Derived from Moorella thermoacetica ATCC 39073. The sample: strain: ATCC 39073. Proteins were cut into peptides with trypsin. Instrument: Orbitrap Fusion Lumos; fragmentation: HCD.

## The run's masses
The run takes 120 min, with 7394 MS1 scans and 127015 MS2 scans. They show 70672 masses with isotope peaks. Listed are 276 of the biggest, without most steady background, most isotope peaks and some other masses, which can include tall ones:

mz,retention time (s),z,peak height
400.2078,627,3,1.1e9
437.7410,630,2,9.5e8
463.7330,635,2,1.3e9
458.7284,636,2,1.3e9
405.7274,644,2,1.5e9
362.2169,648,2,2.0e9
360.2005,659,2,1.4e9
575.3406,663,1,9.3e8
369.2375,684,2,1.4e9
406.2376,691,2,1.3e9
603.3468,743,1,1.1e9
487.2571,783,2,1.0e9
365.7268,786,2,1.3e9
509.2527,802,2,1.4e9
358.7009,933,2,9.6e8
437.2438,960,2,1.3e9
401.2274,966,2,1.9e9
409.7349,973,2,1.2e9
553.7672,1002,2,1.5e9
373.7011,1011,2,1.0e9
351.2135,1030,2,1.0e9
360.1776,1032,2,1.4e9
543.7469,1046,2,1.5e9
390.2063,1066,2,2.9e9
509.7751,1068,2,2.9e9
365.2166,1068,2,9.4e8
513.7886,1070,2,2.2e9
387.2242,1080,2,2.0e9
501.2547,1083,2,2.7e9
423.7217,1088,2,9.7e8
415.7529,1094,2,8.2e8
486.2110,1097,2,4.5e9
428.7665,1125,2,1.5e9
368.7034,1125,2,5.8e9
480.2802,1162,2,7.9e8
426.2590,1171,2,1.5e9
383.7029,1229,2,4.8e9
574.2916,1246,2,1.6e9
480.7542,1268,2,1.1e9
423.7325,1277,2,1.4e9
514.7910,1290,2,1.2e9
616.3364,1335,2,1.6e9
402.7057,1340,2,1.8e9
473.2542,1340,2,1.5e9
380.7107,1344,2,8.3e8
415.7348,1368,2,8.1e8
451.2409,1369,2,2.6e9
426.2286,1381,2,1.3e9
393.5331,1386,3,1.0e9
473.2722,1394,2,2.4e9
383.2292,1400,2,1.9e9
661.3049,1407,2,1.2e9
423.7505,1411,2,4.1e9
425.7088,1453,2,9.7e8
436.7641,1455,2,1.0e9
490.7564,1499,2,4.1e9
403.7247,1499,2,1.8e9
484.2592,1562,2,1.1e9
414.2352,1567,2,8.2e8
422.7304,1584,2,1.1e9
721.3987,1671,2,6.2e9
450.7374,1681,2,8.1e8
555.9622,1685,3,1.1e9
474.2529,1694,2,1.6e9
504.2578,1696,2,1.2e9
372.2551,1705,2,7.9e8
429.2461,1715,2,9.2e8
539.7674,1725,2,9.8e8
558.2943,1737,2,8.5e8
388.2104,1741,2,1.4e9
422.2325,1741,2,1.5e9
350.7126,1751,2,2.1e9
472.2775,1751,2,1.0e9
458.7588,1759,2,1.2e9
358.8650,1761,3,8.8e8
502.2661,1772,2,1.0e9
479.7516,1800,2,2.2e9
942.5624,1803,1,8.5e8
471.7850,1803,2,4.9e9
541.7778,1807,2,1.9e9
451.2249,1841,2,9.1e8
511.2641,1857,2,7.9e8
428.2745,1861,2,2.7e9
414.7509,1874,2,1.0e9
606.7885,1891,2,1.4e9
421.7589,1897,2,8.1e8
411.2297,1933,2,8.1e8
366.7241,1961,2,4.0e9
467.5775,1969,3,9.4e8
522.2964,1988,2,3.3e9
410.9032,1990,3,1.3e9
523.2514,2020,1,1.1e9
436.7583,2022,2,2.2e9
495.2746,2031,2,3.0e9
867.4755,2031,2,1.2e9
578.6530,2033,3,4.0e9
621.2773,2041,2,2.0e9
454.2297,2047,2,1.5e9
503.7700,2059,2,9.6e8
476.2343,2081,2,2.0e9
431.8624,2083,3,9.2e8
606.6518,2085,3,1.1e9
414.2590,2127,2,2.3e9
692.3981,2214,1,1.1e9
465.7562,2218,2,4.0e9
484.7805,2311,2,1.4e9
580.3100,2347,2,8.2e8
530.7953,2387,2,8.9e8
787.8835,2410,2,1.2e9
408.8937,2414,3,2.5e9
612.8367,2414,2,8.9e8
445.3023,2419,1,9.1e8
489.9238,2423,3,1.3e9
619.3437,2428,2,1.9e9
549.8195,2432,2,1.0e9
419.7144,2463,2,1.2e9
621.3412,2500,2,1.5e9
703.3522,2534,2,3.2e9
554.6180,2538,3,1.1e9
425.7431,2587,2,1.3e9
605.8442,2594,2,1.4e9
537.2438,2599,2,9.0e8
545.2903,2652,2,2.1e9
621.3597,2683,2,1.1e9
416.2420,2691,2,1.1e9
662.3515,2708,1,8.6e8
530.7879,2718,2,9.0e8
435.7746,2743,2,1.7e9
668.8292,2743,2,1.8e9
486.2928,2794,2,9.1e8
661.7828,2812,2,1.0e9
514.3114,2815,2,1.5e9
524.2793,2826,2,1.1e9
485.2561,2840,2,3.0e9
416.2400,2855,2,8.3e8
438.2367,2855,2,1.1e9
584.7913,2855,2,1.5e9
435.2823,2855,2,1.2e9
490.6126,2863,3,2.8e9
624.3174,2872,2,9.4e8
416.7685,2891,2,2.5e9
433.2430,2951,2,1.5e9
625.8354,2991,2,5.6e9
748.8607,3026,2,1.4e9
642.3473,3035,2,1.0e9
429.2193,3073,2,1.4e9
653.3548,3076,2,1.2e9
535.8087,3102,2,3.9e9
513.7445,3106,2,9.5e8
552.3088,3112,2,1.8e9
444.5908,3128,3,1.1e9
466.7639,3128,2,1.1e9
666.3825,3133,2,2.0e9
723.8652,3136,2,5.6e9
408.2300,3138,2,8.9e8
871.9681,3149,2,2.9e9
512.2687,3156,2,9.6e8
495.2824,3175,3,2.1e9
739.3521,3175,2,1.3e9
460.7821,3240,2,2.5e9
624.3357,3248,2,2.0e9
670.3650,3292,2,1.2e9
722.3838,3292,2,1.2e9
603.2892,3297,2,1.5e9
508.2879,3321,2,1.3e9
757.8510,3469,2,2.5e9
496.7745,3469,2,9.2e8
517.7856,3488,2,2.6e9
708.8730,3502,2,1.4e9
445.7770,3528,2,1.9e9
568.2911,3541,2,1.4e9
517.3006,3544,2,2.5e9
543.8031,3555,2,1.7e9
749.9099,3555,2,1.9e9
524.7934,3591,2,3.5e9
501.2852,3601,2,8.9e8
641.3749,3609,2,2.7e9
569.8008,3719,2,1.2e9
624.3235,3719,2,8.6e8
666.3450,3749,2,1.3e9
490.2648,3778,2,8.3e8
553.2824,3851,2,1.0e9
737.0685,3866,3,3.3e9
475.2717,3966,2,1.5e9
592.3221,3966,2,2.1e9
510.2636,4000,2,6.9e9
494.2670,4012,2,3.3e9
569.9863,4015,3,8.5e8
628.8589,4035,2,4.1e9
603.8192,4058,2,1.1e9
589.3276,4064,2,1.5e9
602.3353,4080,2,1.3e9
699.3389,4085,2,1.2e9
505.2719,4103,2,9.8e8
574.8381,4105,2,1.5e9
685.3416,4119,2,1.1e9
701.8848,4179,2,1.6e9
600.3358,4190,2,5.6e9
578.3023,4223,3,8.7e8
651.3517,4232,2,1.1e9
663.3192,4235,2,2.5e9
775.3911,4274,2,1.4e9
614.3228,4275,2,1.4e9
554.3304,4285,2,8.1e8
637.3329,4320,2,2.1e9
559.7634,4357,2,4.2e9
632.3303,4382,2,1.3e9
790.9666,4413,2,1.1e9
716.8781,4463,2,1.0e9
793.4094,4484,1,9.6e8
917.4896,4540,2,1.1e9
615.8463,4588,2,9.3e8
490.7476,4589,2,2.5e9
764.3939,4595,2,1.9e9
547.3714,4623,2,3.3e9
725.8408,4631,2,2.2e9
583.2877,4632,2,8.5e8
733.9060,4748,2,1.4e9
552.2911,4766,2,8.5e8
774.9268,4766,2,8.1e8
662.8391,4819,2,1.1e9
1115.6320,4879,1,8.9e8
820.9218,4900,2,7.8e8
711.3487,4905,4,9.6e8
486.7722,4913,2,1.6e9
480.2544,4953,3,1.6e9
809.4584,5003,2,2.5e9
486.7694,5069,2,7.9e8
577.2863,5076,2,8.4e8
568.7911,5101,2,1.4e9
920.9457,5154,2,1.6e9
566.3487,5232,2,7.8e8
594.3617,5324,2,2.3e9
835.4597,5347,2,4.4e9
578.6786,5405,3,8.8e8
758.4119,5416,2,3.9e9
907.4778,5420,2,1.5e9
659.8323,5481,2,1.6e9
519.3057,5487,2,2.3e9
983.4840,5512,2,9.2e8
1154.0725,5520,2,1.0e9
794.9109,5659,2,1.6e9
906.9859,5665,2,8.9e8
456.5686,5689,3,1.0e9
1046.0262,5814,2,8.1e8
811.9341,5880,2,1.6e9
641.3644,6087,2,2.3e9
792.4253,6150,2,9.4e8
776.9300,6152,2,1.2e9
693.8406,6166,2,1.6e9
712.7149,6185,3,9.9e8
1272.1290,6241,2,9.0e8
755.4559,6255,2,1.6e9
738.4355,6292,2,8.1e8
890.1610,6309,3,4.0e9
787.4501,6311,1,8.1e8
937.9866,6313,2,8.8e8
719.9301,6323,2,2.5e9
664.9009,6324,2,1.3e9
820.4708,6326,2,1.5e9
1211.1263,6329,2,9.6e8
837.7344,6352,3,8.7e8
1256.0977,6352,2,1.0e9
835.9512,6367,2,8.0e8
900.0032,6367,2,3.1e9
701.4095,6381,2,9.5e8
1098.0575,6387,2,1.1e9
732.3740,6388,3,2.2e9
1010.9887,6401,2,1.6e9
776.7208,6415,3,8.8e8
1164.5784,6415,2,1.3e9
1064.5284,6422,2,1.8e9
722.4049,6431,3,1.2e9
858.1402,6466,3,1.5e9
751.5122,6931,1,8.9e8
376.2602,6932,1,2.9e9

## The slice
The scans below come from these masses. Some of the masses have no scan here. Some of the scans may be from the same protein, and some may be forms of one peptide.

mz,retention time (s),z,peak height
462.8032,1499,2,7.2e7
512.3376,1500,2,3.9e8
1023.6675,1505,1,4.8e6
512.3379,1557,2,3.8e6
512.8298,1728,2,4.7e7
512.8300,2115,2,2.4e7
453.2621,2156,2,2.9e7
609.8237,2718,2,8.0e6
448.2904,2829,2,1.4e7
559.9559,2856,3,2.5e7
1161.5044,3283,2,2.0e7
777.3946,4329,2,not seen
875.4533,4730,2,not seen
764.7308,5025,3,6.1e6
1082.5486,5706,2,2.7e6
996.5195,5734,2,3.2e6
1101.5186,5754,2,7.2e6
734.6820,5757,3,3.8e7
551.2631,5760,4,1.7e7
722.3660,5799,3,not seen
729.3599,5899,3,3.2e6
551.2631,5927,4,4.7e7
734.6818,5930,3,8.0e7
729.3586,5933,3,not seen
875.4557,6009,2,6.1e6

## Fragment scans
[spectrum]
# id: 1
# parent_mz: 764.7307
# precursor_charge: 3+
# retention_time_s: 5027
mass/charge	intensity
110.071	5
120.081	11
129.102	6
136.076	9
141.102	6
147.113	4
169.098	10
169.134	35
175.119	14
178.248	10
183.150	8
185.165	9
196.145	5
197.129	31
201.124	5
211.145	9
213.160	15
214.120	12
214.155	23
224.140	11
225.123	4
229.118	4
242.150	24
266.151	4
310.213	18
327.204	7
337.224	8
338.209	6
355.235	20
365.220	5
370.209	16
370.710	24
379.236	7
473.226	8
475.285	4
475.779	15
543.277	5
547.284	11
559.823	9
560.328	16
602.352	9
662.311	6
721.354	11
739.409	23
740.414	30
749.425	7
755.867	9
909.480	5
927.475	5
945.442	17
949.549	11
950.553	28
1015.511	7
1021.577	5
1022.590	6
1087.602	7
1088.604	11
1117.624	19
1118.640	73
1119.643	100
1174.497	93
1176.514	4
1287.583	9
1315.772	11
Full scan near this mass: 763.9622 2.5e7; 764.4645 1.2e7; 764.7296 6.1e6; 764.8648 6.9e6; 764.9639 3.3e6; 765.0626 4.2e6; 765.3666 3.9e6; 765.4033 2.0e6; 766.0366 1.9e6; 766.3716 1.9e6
Candidate: KGDELPVSTFTPDGVFPVGTTK
Probability correct: 0.75
Fragment annotation: b7 (739.409) | b7++ (370.209) | imm. F (120.081) | b2-NH3 (169.098) | y6 (602.352) | y7 (749.425) | y1-H2O (129.102) | b5 (543.277) | b9 (927.475) | b9-H2O (909.480) | y1 (147.113)

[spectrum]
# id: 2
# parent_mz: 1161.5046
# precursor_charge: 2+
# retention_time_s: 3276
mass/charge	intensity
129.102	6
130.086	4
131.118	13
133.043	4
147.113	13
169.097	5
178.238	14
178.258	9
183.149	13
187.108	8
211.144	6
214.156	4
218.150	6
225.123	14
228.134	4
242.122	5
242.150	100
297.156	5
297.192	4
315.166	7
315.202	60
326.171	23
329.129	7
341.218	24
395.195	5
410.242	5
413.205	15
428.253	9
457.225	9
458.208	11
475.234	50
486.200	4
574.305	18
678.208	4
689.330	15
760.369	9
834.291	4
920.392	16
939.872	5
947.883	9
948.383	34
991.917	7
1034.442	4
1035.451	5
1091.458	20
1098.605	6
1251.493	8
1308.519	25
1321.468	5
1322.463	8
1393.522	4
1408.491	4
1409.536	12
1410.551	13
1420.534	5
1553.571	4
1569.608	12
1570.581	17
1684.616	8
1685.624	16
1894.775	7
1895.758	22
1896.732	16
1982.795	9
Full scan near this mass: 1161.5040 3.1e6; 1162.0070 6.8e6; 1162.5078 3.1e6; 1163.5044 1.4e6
Candidate: IQVSPLDC(cam)TGC(cam)GNC(cam)ADVC(cam)PAK
Probability correct: 0.99
Fragment annotation: b2 (242.150) | y3 (315.202) | y4 (475.234) | y12 (1308.519) | b3 (341.218) | int. PLD (326.171) | y10 (1091.458) | y5 (574.305) | y8 (920.392) | y6 (689.330) | int. SPLD (413.205) | b2-NH3 (225.123) | y1 (147.113) | int. PL-CO (183.149) | y14 (1569.608) | y4-NH3 (458.208) | y7 (760.369) | b4 (428.253) | y4-H2O (457.225) | y17++ (947.883) | y15 (1684.616) | y11 (1251.493) | int. VS (187.108) | int. C(cam)PA (329.129) | y17 (1894.775) | int. QVS (315.166) | y2 (218.150) | int. PL (211.144) | y1-H2O (129.102) | int. QVS-H2O (297.156) | int. PA (169.097) | b4-H2O (410.242) | a2 (214.156) | y3-H2O (297.192) | imm. C(cam) (133.043) | int. QV (228.134) | y15-NH3++ (834.291) | int. PLDC(cam) (486.200) | y9 (1034.442) | y1-NH3 (130.086)

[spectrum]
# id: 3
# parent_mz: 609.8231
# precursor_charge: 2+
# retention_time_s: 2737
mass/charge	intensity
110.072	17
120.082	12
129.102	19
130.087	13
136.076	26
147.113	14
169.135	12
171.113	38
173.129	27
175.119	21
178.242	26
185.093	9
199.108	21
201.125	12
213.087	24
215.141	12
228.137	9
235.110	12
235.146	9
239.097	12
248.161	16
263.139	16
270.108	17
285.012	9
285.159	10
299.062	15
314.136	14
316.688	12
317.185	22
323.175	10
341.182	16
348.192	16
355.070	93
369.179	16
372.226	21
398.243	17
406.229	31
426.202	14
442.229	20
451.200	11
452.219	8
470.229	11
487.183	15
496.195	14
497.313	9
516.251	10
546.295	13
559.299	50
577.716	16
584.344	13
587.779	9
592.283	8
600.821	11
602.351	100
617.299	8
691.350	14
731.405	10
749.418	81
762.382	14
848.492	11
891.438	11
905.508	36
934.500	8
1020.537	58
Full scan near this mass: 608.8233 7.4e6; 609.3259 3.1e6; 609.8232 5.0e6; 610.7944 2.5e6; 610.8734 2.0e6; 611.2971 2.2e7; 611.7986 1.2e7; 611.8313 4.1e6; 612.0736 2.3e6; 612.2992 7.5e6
Candidate: TPDGVFPVGTTK
Probability correct: 0.99
Fragment annotation: y6 (602.351) | y7 (749.418) | y10 (1020.537) | y11++ (559.299) | a2 (171.113) | y9 (905.508) | y4 (406.229) | int. PD (213.087) | b2 (199.108) | a5 (442.229) | y1-H2O (129.102) | int. PDG (270.108) | int. PDGV (369.179) | y2 (248.161) | y1 (147.113) | b3 (314.136) | y1-NH3 (130.087) | y6-H2O (584.344) | imm. F (120.082) | b5 (470.229) | y8 (848.492) | precursor-H2O++ (600.821) | y7-H2O (731.405) | int. PD-CO (185.093) | b5-H2O (452.219) | b6 (617.299)

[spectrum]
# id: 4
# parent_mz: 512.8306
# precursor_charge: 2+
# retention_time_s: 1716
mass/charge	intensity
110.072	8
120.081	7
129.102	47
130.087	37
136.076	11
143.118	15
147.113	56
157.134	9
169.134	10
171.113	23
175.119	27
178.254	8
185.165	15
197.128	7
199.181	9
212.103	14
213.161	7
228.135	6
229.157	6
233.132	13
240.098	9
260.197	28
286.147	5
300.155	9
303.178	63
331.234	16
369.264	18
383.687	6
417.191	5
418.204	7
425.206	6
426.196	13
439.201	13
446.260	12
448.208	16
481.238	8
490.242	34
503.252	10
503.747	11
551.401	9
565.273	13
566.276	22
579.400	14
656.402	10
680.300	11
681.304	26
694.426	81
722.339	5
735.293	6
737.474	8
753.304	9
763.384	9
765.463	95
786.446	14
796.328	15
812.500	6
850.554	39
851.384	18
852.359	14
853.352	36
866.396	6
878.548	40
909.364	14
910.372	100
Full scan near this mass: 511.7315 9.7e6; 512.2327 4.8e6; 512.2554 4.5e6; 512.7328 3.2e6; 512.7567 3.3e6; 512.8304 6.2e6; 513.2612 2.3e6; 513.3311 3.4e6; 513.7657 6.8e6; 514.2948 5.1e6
Candidate: VLRPIN(deam)ALK
Probability correct: 0.99
Fragment annotation: b7 (765.463) | b6 (694.426) | y1 (147.113) | y1-H2O (129.102) | b8 (878.548) | a8 (850.554) | y1-NH3 (130.087) | y2 (260.197) | b3 (369.264) | y3 (331.234) | a2 (185.165) | b5 (579.400) | y4 (446.260) | y6 (656.402) | a5 (551.401) | int. IN(deam)A (300.155) | b2 (213.161) | y7 (812.500)

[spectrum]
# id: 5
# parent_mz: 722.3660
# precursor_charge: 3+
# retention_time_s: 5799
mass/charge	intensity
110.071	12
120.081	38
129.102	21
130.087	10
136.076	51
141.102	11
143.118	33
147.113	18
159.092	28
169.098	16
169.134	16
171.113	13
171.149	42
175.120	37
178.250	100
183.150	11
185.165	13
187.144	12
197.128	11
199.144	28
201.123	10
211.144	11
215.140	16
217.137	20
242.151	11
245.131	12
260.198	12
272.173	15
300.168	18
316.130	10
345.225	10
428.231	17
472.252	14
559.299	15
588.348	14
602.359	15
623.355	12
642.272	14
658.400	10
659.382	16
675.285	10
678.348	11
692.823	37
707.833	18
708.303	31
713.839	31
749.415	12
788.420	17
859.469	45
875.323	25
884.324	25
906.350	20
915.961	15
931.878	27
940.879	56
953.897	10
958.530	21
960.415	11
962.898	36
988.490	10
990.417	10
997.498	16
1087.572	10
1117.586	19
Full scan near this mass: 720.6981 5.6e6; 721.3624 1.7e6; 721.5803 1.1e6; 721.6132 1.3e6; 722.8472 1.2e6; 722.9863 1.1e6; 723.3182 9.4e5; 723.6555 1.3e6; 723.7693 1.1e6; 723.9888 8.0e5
Candidate: GDELPVSTFTPDGVFPVGTTK picked at isotope +1
Probability correct: 0.60
Fragment annotation: imm. F (120.081) | y1-H2O (129.102) | y11 (1117.586) | y1 (147.113) | y6 (602.359) | y11++ (559.299) | y7 (749.415) | y1-NH3 (130.087)

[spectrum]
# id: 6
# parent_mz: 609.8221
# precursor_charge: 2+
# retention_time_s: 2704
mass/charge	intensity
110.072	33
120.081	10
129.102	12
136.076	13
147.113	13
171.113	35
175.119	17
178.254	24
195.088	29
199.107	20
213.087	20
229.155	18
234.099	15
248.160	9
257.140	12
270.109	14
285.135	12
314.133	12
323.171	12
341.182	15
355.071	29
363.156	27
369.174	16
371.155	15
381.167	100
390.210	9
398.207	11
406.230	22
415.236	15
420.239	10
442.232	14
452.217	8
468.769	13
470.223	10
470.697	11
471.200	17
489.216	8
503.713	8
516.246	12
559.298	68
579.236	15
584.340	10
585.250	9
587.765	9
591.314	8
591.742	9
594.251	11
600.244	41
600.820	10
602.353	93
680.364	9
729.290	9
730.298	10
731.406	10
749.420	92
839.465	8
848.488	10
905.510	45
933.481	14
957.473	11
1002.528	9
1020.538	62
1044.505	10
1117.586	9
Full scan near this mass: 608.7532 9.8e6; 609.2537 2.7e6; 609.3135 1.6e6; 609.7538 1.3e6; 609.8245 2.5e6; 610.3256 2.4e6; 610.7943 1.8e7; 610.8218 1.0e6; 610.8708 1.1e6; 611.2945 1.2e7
The same precursor as scan 3. Shared peaks include that scan's y2, y4, y6, y7, y8, y9, y10 and y11++.
Candidate: TPDGVFPVGTTK
Probability correct: 0.99
Fragment annotation: y6 (602.353) | y7 (749.420) | y11++ (559.298) | y10 (1020.538) | y9 (905.510) | a2 (171.113) | y4 (406.230) | b2 (199.107) | int. PD (213.087) | int. PDGV (369.174) | b4 (371.155) | int. PDG (270.109) | a5 (442.232) | y1 (147.113) | b3 (314.133) | y1-H2O (129.102) | int. PDGVF (516.246) | y8 (848.488) | y6-H2O (584.340) | b5 (470.223) | imm. F (120.081) | precursor-H2O++ (600.820) | y7-H2O (731.406) | y10-H2O (1002.528) | y11 (1117.586) | y2 (248.160) | b5-H2O (452.217)

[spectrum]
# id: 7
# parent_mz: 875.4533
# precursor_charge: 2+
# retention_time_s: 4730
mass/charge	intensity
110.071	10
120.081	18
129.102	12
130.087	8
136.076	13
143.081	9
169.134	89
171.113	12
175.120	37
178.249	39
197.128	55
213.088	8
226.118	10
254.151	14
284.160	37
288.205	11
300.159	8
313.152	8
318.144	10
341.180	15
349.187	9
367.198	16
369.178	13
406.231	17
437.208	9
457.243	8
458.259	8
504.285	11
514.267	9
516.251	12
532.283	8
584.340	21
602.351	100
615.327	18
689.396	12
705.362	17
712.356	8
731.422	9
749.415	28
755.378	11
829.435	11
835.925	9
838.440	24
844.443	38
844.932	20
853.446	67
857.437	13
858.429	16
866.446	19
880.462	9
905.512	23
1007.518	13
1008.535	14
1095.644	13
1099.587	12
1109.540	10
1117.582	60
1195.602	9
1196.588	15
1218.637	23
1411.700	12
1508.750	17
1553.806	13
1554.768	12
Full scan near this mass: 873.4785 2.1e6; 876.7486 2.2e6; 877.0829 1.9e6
Against scan 3, the neutral mass is about 531.26 Da heavier. Recurring here: scan 3's y4, y6, y7 and y9.
Candidate: PVSTFTPDGVFPVGTTK
Probability correct: 0.99
Fragment annotation: y6 (602.351) | a2 (169.134) | y11 (1117.582) | b2 (197.128) | b3 (284.160) | y7 (749.415) | y9 (905.512) | y12 (1218.637) | y6-H2O (584.340) | precursor-H2O++ (866.446) | imm. F (120.081) | y4 (406.231) | b4-H2O (367.198) | int. PVG (254.151) | y15 (1553.806) | int. PDGV (369.178) | y1-H2O (129.102) | y11-H2O (1099.587) | a5 (504.285) | b5-H2O (514.267) | b7-H2O (712.356) | b5 (532.283) | y1-NH3 (130.087) | int. PD (213.088)

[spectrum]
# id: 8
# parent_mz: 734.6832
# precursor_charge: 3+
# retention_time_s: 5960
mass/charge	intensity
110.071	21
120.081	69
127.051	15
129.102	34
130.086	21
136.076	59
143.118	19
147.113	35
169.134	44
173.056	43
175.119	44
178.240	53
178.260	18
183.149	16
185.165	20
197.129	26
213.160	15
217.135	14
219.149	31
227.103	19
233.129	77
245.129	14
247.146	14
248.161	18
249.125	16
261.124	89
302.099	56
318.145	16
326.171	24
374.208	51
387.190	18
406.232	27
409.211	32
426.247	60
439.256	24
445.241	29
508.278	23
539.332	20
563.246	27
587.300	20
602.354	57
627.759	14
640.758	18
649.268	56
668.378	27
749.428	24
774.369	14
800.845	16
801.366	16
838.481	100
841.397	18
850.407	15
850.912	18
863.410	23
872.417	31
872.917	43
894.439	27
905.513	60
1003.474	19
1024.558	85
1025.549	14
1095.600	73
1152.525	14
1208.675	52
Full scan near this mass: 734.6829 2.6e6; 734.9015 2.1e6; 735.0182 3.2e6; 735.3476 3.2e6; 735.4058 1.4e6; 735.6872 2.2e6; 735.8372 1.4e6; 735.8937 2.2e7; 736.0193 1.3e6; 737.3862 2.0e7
Candidate: GDELPVSTFTPDGVFPVGTTK, carrying a potassium ion in place of a proton (+37.956 Da) at an undetermined site
Probability correct: 0.40
Fragment annotation: imm. F (120.081) | y9 (905.513) | y6 (602.354) | b3 (302.099) | b2 (173.056) | y1 (147.113) | y1-H2O (129.102) | y4 (406.232) | y17++ (894.439) | int. ELPV (439.256) | y7 (749.428) | y1-NH3 (130.086) | y2 (248.161)

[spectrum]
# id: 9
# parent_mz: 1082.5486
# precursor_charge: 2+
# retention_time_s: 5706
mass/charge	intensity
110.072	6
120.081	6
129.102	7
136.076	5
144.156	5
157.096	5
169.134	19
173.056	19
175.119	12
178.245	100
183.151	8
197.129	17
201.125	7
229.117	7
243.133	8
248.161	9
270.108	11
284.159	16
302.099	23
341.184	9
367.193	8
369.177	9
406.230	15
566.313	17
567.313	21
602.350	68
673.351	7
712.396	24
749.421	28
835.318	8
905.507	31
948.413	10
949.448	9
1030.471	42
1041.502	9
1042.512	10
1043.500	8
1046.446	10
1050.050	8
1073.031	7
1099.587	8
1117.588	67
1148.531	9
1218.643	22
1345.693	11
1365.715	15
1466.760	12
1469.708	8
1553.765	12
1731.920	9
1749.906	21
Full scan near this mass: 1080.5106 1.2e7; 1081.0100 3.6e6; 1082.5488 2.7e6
Against scan 7, the neutral mass is about 414.19 Da heavier. The peaks in common include that scan's y4, y6, y7, y9, y11 and y12.
Candidate: GDELPVSTFTPDGVFPVGTTK
Probability correct: 0.99
Fragment annotation: y6 (602.350) | y11 (1117.588) | y9 (905.507) | y7 (749.421) | b3 (302.099) | y12 (1218.643) | y17 (1749.906) | b2 (173.056) | int. PV-CO (169.134) | int. PV (197.129) | int. PVS (284.159) | y13 (1365.715) | y4 (406.230) | y14 (1466.760) | int. PDG (270.108) | y2 (248.161) | int. PDGV (369.177) | y11-H2O (1099.587) | int. EL (243.133) | y1-H2O (129.102) | imm. F (120.081) | int. GV (157.096)

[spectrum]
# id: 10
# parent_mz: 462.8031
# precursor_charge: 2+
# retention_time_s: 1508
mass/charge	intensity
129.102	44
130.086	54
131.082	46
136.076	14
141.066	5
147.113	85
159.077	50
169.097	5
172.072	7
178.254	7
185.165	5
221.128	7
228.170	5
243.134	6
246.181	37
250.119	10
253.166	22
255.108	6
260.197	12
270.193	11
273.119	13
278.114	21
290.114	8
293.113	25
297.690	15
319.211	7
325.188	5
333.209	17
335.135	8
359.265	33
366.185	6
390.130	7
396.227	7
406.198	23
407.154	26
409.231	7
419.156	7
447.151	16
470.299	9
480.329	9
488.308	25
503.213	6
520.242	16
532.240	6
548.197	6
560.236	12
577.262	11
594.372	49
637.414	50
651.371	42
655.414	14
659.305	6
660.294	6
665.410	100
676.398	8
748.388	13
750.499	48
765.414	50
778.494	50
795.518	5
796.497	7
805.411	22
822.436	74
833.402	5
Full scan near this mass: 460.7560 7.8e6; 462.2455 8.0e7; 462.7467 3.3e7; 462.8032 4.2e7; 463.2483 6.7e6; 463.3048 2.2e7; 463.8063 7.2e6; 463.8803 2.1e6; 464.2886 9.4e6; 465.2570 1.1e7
Compared with scan 4, the neutral mass is about 100.06 Da lighter. The peaks in common include scan 4's y1 and y2. Moved by the same mass: that scan's b6 to 594.372 (b5 here), b7 to 665.410 (b6 here), b8 to 778.494 (b7 here).
Candidate: LRPINALK
Probability correct: 0.95
Fragment annotation: b6 (665.410) | y1 (147.113) | y1-NH3 (130.086) | b7 (778.494) | a6 (637.414) | b5 (594.372) | a7 (750.499) | y1-H2O (129.102) | b2-NH3 (253.166) | b6++ (333.209) | b5++ (297.690) | y6 (655.414) | y2 (260.197) | b2 (270.193) | b4 (480.329) | int. PINA (396.227) | int. PIN (325.188)

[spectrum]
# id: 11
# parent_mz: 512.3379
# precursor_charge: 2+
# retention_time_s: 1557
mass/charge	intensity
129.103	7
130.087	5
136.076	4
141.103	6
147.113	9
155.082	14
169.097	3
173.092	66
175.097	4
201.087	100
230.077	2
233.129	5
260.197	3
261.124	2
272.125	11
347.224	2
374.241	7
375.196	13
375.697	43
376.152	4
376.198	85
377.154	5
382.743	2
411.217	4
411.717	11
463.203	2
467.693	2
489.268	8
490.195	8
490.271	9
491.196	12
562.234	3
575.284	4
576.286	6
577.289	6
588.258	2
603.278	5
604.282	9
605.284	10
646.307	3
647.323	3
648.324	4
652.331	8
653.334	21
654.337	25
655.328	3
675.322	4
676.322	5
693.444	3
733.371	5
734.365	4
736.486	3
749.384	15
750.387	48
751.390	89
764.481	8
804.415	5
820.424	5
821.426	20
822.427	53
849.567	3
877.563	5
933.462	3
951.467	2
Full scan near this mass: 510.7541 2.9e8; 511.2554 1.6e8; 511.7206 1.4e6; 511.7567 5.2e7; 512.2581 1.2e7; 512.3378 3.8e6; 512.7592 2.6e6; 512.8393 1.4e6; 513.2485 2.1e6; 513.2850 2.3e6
Against scan 4, the neutral mass is about 0.99 Da lighter. The peaks in common include scan 4's y1 and y2. Shifted by that mass: scan 4's b6 to 693.444, b7 to 764.481, b8 to 877.563.
Candidate: VLRPINALK
Probability correct: 0.85
Fragment annotation: y1 (147.113) | b7 (764.481) | y1-H2O (129.103) | b8 (877.563) | y1-NH3 (130.087) | a8 (849.567) | b6 (693.444) | y2 (260.197) | a7 (736.486) | b6++ (347.224) | b7++ (382.743)
Likely co-fragmented peptide: AEAPYDNIK, charge 2, m/z 510.75; its peaks: b2 (201.087) | b3 (272.125) | y3 (374.241) | y4 (489.268) | y5 (652.331) | y6 (749.384) | y7 (820.424)

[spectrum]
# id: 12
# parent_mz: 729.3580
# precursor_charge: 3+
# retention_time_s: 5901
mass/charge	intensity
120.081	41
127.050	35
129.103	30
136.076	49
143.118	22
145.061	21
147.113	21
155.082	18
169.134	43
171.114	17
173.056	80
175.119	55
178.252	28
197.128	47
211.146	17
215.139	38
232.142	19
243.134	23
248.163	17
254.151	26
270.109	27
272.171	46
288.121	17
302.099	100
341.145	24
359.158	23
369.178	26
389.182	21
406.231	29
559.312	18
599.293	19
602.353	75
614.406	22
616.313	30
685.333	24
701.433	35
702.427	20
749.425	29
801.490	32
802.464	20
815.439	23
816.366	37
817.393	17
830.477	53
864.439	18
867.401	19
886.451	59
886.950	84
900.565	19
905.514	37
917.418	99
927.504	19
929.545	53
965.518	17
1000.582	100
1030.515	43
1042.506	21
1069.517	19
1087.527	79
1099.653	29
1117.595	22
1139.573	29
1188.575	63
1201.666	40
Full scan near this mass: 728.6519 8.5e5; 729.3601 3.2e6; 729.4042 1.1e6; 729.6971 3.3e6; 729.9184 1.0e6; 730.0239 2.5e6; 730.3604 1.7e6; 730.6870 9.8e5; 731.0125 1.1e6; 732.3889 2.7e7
Relative to scan 9, the neutral mass is about 21.97 Da heavier. Shared peaks include scan 9's b2, b3, y2, y4, y6, y7 and y9. Shifted by that mass: scan 9's y11 to 1139.573.
Candidate: GDELPVSTFTPDGVFPVGTTK + a sodium ion in place of a proton (+21.982 Da) (site open)
Probability correct: 0.90
Fragment annotation: b3 (302.099) | y17++ isotope (886.950) | b2 (173.056) | y6 (602.353) | y17++ (886.451) | y8-H2O (830.477) | imm. F (120.081) | y9 (905.514) | y1-H2O (129.103) | y4 (406.231) | y11 (1139.573) | y7 (749.425) | int. PVG (254.151) | y1 (147.113) | a2 (145.061) | y2 (248.163)

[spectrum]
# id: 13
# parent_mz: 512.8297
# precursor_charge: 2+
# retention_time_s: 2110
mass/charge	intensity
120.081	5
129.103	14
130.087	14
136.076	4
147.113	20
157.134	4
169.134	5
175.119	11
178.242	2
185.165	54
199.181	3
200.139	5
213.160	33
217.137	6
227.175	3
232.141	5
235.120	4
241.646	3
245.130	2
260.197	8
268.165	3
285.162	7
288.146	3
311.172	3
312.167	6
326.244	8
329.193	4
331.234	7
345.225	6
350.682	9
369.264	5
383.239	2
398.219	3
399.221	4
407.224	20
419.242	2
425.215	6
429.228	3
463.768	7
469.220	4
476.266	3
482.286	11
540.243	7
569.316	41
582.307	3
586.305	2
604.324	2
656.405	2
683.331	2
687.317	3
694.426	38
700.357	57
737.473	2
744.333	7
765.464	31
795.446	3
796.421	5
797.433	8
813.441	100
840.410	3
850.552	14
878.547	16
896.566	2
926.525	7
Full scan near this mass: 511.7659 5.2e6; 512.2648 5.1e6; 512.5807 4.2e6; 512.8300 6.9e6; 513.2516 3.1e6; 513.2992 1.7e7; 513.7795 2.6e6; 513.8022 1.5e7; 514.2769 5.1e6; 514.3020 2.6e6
The same precursor as scan 4, but 7 min later. Recurring here: that scan's b3, b6, b7, b8, y1, y2, y3 and y6.
Candidate: VLRPIN(deam)ALK
Probability correct: 0.98
Fragment annotation: a2 (185.165) | b6 (694.426) | b2 (213.160) | b7 (765.464) | y1 (147.113) | b8 (878.547) | y1-H2O (129.103) | a8 (850.552) | y1-NH3 (130.087) | y2 (260.197) | y3 (331.234) | b3 (369.264) | y6 (656.405) | b7++ (383.239) | a7 (737.473)

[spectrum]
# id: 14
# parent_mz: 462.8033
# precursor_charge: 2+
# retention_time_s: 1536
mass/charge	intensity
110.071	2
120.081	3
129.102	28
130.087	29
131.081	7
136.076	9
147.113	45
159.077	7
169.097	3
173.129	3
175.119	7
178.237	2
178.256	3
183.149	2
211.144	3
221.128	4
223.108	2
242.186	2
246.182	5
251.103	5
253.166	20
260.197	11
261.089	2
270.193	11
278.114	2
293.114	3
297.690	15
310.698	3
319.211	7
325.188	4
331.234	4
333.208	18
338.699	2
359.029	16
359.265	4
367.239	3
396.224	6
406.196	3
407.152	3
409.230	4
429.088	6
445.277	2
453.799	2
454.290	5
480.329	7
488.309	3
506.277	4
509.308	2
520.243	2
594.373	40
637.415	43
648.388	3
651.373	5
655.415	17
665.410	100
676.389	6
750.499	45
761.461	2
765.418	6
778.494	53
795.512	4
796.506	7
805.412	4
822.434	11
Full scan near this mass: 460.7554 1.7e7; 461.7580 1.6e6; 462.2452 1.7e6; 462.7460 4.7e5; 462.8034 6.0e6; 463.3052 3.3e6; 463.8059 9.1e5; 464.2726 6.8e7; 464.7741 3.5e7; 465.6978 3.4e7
The same precursor as scan 10 and at about the same time. The peaks in common include scan 10's b5, b5++, b6, b6++, b7, y1, y2 and y6.
Candidate: LRPINALK
Probability correct: 0.99
Fragment annotation: b6 (665.410) | b7 (778.494) | a7 (750.499) | y1 (147.113) | a6 (637.415) | b5 (594.373) | y1-NH3 (130.087) | y1-H2O (129.102) | b2-NH3 (253.166) | b6++ (333.208) | y6 (655.415) | b5++ (297.690) | b2 (270.193) | y2 (260.197) | b4 (480.329) | int. PINA (396.224) | precursor-NH3++ (454.290) | y3 (331.234) | int. PIN (325.188) | b6-NH3 (648.388) | int. PI (211.144) | y4 (445.277) | int. PINAL (509.308) | b7-NH3 (761.461) | precursor-H2O++ (453.799) | int. PI-CO (183.149) | y2-H2O (242.186)

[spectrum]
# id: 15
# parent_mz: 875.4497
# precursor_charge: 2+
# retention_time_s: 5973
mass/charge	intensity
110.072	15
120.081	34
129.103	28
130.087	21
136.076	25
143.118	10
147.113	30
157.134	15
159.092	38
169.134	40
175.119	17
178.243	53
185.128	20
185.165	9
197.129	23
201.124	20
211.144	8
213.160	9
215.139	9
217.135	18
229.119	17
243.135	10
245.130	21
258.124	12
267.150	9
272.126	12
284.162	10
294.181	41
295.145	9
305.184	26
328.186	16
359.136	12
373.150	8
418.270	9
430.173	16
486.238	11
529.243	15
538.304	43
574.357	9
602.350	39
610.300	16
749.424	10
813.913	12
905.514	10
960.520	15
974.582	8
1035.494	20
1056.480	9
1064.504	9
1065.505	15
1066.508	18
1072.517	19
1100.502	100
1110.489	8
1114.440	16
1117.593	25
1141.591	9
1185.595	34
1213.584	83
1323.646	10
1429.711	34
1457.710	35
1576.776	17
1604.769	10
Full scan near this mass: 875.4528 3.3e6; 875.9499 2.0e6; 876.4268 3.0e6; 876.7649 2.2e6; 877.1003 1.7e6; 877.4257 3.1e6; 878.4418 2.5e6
The same precursor as scan 7, but 21 min later. Shared peaks include scan 7's b2, b3, y6, y7, y9 and y11.
Candidate: PVSTFTPDGVFPVGTTK
Probability correct: 0.75
Fragment annotation: a2 (169.134) | y6 (602.350) | imm. F (120.081) | y1 (147.113) | y1-H2O (129.103) | y11 (1117.593) | b2 (197.129) | y1-NH3 (130.087) | y9 (905.514) | b3 (284.162) | y7 (749.424)

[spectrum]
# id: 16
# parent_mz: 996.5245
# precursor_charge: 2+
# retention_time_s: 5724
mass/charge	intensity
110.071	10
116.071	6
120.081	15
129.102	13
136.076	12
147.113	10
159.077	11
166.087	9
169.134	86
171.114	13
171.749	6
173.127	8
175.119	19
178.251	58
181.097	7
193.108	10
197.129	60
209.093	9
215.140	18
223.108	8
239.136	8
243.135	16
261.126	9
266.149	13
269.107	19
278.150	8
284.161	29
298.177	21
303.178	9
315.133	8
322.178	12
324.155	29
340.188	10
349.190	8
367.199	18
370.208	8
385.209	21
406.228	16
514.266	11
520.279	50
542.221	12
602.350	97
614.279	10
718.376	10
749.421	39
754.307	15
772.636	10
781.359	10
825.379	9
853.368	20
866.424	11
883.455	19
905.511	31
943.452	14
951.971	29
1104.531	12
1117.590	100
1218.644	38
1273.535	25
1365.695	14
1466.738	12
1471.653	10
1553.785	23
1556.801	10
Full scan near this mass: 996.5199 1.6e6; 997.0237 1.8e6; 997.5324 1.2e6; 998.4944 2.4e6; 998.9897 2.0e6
Relative to scan 9, this peptide measures about 172.05 Da lighter. Shared peaks include scan 9's y4, y6, y7, y9, y11, y12, y13 and y14.
Candidate: ELPVSTFTPDGVFPVGTTK
Probability correct: 0.99
Fragment annotation: y11 (1117.590) | y6 (602.350) | y7 (749.421) | y12 (1218.644) | y9 (905.511) | int. PVS (284.161) | y15 (1553.785) | int. PVST (385.209) | a2 (215.140) | b2 (243.135) | y4 (406.228) | imm. F (120.081) | y13 (1365.695) | int. PVS-H2O (266.149) | y1-H2O (129.102) | b3-H2O (322.178) | y14 (1466.738) | b3 (340.188) | y1 (147.113)

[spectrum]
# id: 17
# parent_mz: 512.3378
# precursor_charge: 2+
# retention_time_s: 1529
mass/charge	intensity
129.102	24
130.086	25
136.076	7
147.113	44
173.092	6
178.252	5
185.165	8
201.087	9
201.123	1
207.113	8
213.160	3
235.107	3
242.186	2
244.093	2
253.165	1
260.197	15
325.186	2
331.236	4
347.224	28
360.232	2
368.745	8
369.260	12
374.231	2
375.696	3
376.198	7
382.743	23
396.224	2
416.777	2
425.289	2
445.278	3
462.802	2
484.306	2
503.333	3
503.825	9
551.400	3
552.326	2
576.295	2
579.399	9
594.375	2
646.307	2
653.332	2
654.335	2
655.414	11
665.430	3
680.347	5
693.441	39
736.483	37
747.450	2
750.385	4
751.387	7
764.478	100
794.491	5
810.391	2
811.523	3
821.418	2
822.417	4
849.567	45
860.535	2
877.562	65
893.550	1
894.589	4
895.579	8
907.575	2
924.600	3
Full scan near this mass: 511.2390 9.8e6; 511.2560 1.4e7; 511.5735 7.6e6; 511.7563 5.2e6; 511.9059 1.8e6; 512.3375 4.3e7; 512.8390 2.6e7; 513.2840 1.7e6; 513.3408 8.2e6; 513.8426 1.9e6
Same precursor as scan 11 and at about the same time. Recurring here: scan 11's b6, b6++, b7, b7++, b8, y1 and y2.
Candidate: VLRPINALK
Probability correct: 0.99
Fragment annotation: b7 (764.478) | b8 (877.562) | a8 (849.567) | y1 (147.113) | b6 (693.441) | a7 (736.483) | b6++ (347.224) | y1-NH3 (130.086) | y1-H2O (129.102) | b7++ (382.743) | y2 (260.197) | b3 (369.260) | y6 (655.414) | precursor-NH3++ (503.825) | b5 (579.399) | a2 (185.165) | y7-NH3 (794.491) | y3 (331.236) | b2 (213.160) | precursor-H2O++ (503.333) | a5 (551.400) | y4 (445.278) | y8 (924.600) | b8-NH3 (860.535) | y2-H2O (242.186) | int. PINA (396.224) | y8++ (462.802) | b7-NH3++ (374.231) | b7-NH3 (747.450) | int. PIN (325.186) | y8-NH3 (907.575)

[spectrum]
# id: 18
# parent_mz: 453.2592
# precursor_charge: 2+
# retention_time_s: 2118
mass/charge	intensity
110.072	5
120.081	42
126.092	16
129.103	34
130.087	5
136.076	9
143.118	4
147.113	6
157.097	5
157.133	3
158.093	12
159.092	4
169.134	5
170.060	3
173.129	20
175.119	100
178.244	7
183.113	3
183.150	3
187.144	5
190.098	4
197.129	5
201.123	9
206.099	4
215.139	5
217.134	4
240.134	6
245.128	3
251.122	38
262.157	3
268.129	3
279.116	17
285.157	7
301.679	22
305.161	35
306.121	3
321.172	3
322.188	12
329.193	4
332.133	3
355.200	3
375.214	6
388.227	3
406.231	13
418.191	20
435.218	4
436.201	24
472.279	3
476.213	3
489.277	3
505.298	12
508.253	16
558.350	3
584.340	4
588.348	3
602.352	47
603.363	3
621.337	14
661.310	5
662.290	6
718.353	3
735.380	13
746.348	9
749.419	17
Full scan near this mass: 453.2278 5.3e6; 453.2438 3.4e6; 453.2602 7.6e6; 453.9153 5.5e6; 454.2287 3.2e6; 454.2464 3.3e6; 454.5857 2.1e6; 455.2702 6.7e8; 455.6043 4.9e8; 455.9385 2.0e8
Relative to scan 6, the neutral mass is about 313.13 Da lighter. Shared peaks include scan 6's y1, y4, y6 and y7. Moved by the same mass: scan 6's b5 to 157.097 (b2 here).
Candidate: GVFPVGTTK
Probability correct: 0.99
Fragment annotation: y6 (602.352) | imm. F (120.081) | a2 (129.103) | y6++ (301.679) | y7 (749.419) | y4 (406.231) | y5 (505.298) | y1 (147.113) | y7++ (375.214) | b2 (157.097) | y1-NH3 (130.087) | y6-H2O (584.340) | int. PVGT (355.200)

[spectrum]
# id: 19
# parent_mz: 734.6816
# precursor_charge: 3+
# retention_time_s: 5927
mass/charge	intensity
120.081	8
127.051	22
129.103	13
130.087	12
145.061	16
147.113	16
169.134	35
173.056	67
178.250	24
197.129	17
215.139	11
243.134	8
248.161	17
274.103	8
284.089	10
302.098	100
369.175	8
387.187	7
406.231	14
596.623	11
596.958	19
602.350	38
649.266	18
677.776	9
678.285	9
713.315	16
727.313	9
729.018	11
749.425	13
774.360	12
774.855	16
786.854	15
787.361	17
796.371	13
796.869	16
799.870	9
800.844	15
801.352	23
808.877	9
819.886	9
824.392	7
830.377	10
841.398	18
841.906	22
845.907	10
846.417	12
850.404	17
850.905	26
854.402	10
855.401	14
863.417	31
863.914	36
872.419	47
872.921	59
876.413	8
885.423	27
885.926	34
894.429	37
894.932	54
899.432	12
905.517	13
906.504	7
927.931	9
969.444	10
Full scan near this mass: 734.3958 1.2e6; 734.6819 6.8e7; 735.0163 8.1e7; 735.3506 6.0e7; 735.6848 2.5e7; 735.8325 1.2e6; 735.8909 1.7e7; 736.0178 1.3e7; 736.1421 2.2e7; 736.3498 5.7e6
Compared with scan 9, this peptide measures about 37.94 Da heavier. The peaks in common include scan 9's b2, b3, y2, y4, y6, y7 and y9.
Candidate: GDELPVSTFTPDGVFPVGTTK with a calcium ion in place of two protons (+37.947 Da) (unlocalised)
Probability correct: 0.90
Fragment annotation: b3 (302.098) | b2 (173.056) | y17++ isotope (894.932) | y6 (602.350) | y17++ (894.429) | y17-NH3++ (885.926) | y17-H2O++ (885.423) | y2 (248.161) | y15-H2O++ (787.361) | y15++ isotope (796.869) | y1 (147.113) | a2 (145.061) | y4 (406.231) | y9 (905.517) | y15++ (796.371) | y1-H2O (129.103) | y7 (749.425) | y1-NH3 (130.087) | b3-H2O (284.089) | y16++ (845.907) | imm. F (120.081) | a3 (274.103)

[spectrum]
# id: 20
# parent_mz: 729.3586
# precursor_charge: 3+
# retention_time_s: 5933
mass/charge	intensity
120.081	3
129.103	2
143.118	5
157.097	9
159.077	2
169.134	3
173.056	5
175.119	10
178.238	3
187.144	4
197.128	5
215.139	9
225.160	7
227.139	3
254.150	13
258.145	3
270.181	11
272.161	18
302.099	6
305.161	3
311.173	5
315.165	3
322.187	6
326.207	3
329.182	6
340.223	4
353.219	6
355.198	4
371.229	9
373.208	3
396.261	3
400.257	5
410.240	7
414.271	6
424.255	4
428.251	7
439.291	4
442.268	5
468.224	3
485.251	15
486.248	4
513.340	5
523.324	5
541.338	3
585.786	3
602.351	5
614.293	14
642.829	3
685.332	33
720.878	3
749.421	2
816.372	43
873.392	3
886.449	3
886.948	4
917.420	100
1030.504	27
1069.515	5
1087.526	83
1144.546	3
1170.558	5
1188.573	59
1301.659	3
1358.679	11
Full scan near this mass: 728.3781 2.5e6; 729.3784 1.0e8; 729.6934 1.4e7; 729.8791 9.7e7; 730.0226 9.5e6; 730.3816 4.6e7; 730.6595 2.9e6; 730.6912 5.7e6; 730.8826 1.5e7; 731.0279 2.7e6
Candidate: GDELPVSTFTPDGVFPVGTTK and a sodium ion in place of a proton (+21.982 Da), position not fixed by the fragments
Probability correct: 0.35
Fragment annotation: b3 (302.099) | b2 (173.056) | y6 (602.351) | y17++ isotope (886.948) | y17++ (886.449) | imm. F (120.081) | b11 (1144.546) | y7 (749.421) | y1-H2O (129.103)

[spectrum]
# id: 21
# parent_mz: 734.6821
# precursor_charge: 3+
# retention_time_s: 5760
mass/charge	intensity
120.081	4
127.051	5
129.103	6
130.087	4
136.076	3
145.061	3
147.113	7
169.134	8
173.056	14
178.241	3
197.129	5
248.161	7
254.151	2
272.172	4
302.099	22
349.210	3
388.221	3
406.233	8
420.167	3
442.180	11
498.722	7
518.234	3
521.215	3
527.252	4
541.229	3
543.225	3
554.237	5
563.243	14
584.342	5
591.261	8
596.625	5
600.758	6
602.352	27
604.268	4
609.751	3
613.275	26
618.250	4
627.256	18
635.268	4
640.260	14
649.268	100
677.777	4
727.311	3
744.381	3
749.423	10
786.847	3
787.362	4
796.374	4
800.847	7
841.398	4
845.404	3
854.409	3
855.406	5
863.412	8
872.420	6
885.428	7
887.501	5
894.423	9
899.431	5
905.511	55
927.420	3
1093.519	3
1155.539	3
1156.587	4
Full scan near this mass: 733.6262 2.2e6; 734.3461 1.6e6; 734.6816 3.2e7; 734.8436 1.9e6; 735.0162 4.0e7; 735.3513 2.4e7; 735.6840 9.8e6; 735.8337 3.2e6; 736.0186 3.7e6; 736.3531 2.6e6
The same precursor as scan 19, but 3 min earlier. Shared peaks include scan 19's y1, y2, y4, y6, y7, y9, y15++ and y17++.
Candidate: GDELPVSTFTPDGVFPVGTTK, carrying a calcium ion in place of two protons (+37.947 Da) at an undetermined site
Probability correct: 0.90
Fragment annotation: y9 (905.511) | y6 (602.352) | b3 (302.099) | b2 (173.056) | y7 (749.423) | y17++ (894.423) | y4 (406.233) | y1 (147.113) | y17-H2O++ (885.428) | y2 (248.161) | y1-H2O (129.103) | y6-H2O (584.342) | y9-H2O (887.501) | y1-NH3 (130.087) | imm. F (120.081) | y15++ (796.374) | y15-H2O++ (787.362) | a2 (145.061) | y11 (1155.539) | y4-H2O (388.221) | y3 (349.210) | int. PVG (254.151)

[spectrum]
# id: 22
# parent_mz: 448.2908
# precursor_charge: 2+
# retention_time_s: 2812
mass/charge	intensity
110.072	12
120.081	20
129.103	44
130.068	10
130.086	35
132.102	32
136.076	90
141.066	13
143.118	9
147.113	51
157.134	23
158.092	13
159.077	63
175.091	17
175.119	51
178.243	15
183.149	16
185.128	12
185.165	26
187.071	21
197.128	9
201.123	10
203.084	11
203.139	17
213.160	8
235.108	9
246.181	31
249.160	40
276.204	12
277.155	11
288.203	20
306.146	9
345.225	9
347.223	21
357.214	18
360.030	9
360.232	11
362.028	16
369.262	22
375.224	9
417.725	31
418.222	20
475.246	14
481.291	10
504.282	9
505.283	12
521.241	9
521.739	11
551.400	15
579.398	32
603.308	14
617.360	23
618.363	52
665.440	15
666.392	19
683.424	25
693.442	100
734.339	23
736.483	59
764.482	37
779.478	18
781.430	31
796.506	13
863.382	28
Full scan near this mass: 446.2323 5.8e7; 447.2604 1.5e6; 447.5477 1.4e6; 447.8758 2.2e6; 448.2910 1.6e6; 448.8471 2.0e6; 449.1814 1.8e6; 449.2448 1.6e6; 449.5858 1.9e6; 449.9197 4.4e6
Relative to scan 17, this peptide measures about 128.09 Da lighter. Recurring here: that scan's b2, b3, b5, b6, b6++ and b7. Shifted by that mass: that scan's y2 to 132.102 (y1 here), y3 to 203.139 (y2 here), y8 to 796.506 (y7 here).
Candidate: VLRPINAL
Probability correct: 0.99
Fragment annotation: b6 (693.442) | a7 (736.483) | b7 (764.482) | b5 (579.398) | y1 (132.102) | a2 (185.165) | y6 (683.424) | b3 (369.262) | b6++ (347.223) | y6-NH3 (666.392) | y7-NH3 (779.478) | y2 (203.139) | a5 (551.400) | y7 (796.506) | y2-H2O (185.128) | int. RPIN (481.291) | b2 (213.160)

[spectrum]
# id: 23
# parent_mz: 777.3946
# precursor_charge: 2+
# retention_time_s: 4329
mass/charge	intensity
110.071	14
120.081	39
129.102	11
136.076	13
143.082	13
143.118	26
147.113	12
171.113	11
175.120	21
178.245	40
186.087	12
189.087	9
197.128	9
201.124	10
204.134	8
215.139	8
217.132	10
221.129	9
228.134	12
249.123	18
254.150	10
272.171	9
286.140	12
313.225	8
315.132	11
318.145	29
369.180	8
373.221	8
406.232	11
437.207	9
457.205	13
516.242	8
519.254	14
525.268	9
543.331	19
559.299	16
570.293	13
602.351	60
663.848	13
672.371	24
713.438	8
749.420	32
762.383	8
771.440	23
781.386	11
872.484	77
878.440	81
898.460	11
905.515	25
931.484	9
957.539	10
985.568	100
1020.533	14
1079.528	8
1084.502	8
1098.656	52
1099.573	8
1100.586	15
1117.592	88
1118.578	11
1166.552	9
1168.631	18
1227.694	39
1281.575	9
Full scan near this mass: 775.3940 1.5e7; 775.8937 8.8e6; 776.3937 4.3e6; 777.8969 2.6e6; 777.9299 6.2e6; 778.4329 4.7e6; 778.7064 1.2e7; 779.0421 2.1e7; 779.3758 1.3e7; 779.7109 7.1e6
Against scan 7, the neutral mass is about 196.12 Da lighter. The peaks in common include that scan's y4, y6, y7, y9 and y11.
Candidate: STFTPDGVFPVGTTK
Probability correct: 0.99
Fragment annotation: y11 (1117.592) | y6 (602.351) | imm. F (120.081) | y7 (749.420) | b3-H2O (318.145) | y9 (905.515) | y11++ (559.299) | y10 (1020.533) | y1 (147.113) | y4 (406.232) | y1-H2O (129.102) | int. PVG (254.150) | b2 (189.087) | b4 (437.207) | y11-H2O (1099.573) | b5-H2O (516.242) | int. PDGV (369.180)

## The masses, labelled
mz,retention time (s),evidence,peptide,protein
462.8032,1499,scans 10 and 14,LRPINALK,Moth_0064
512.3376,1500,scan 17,VLRPINALK,Moth_0064
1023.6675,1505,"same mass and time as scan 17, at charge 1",VLRPINALK,Moth_0064
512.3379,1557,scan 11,VLRPINALK,Moth_0064
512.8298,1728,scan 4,VLRPIN(deam)ALK,Moth_0064
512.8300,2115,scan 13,VLRPIN(deam)ALK,Moth_0064
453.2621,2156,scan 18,GVFPVGTTK,Moth_0064
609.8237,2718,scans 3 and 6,TPDGVFPVGTTK,Moth_0064
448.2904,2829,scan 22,VLRPINAL,Moth_0064
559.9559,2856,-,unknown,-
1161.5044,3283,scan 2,IQVSPLDC(cam)TGC(cam)GNC(cam)ADVC(cam)PAK,Moth_0064
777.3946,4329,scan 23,STFTPDGVFPVGTTK,Moth_0064
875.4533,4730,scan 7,PVSTFTPDGVFPVGTTK,Moth_0064
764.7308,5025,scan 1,KGDELPVSTFTPDGVFPVGTTK (uncertain),"Moth_0064, if the peptide is right"
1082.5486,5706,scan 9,GDELPVSTFTPDGVFPVGTTK,Moth_0064
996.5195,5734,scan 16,ELPVSTFTPDGVFPVGTTK,Moth_0064
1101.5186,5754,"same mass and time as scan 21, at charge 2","GDELPVSTFTPDGVFPVGTTK, carrying a calcium ion in place of two protons (+37.947 Da) at an undetermined site",Moth_0064
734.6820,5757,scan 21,GDELPVSTFTPDGVFPVGTTK + a calcium ion in place of two protons (+37.947 Da) (site open),Moth_0064
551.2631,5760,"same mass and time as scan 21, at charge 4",GDELPVSTFTPDGVFPVGTTK with a calcium ion in place of two protons (+37.947 Da) (unlocalised),Moth_0064
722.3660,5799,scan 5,GDELPVSTFTPDGVFPVGTTK picked at isotope +1 (uncertain),"Moth_0064, if the peptide is right"
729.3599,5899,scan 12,"GDELPVSTFTPDGVFPVGTTK and a sodium ion in place of a proton (+21.982 Da), position not fixed by the fragments",Moth_0064
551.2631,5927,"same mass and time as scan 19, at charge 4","GDELPVSTFTPDGVFPVGTTK plus a calcium ion in place of two protons (+37.947 Da), site not determined",Moth_0064
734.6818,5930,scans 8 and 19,GDELPVSTFTPDGVFPVGTTK with a calcium ion in place of two protons (+37.947 Da) (unlocalised),Moth_0064
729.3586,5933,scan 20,GDELPVSTFTPDGVFPVGTTK with a sodium ion in place of a proton (+21.982 Da) (unlocalised) (only a guess),"Moth_0064, if the peptide is right"
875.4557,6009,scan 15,PVSTFTPDGVFPVGTTK (uncertain),"Moth_0064, if the peptide is right"

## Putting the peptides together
- Scans 2, 3, 4, 6, 7, 9, 10, 11, 12, 13, 14, 16, 17, 18, 19, 21, 22 and 23: 10 peptides of Pyruvate:ferredoxin oxidoreductase (Moth_0064, Q2RMD6). These scans cover residues 639-668 and 735-755 of its 1171 residues. Scans 1, 5, 8, 15 and 20 may belong here too.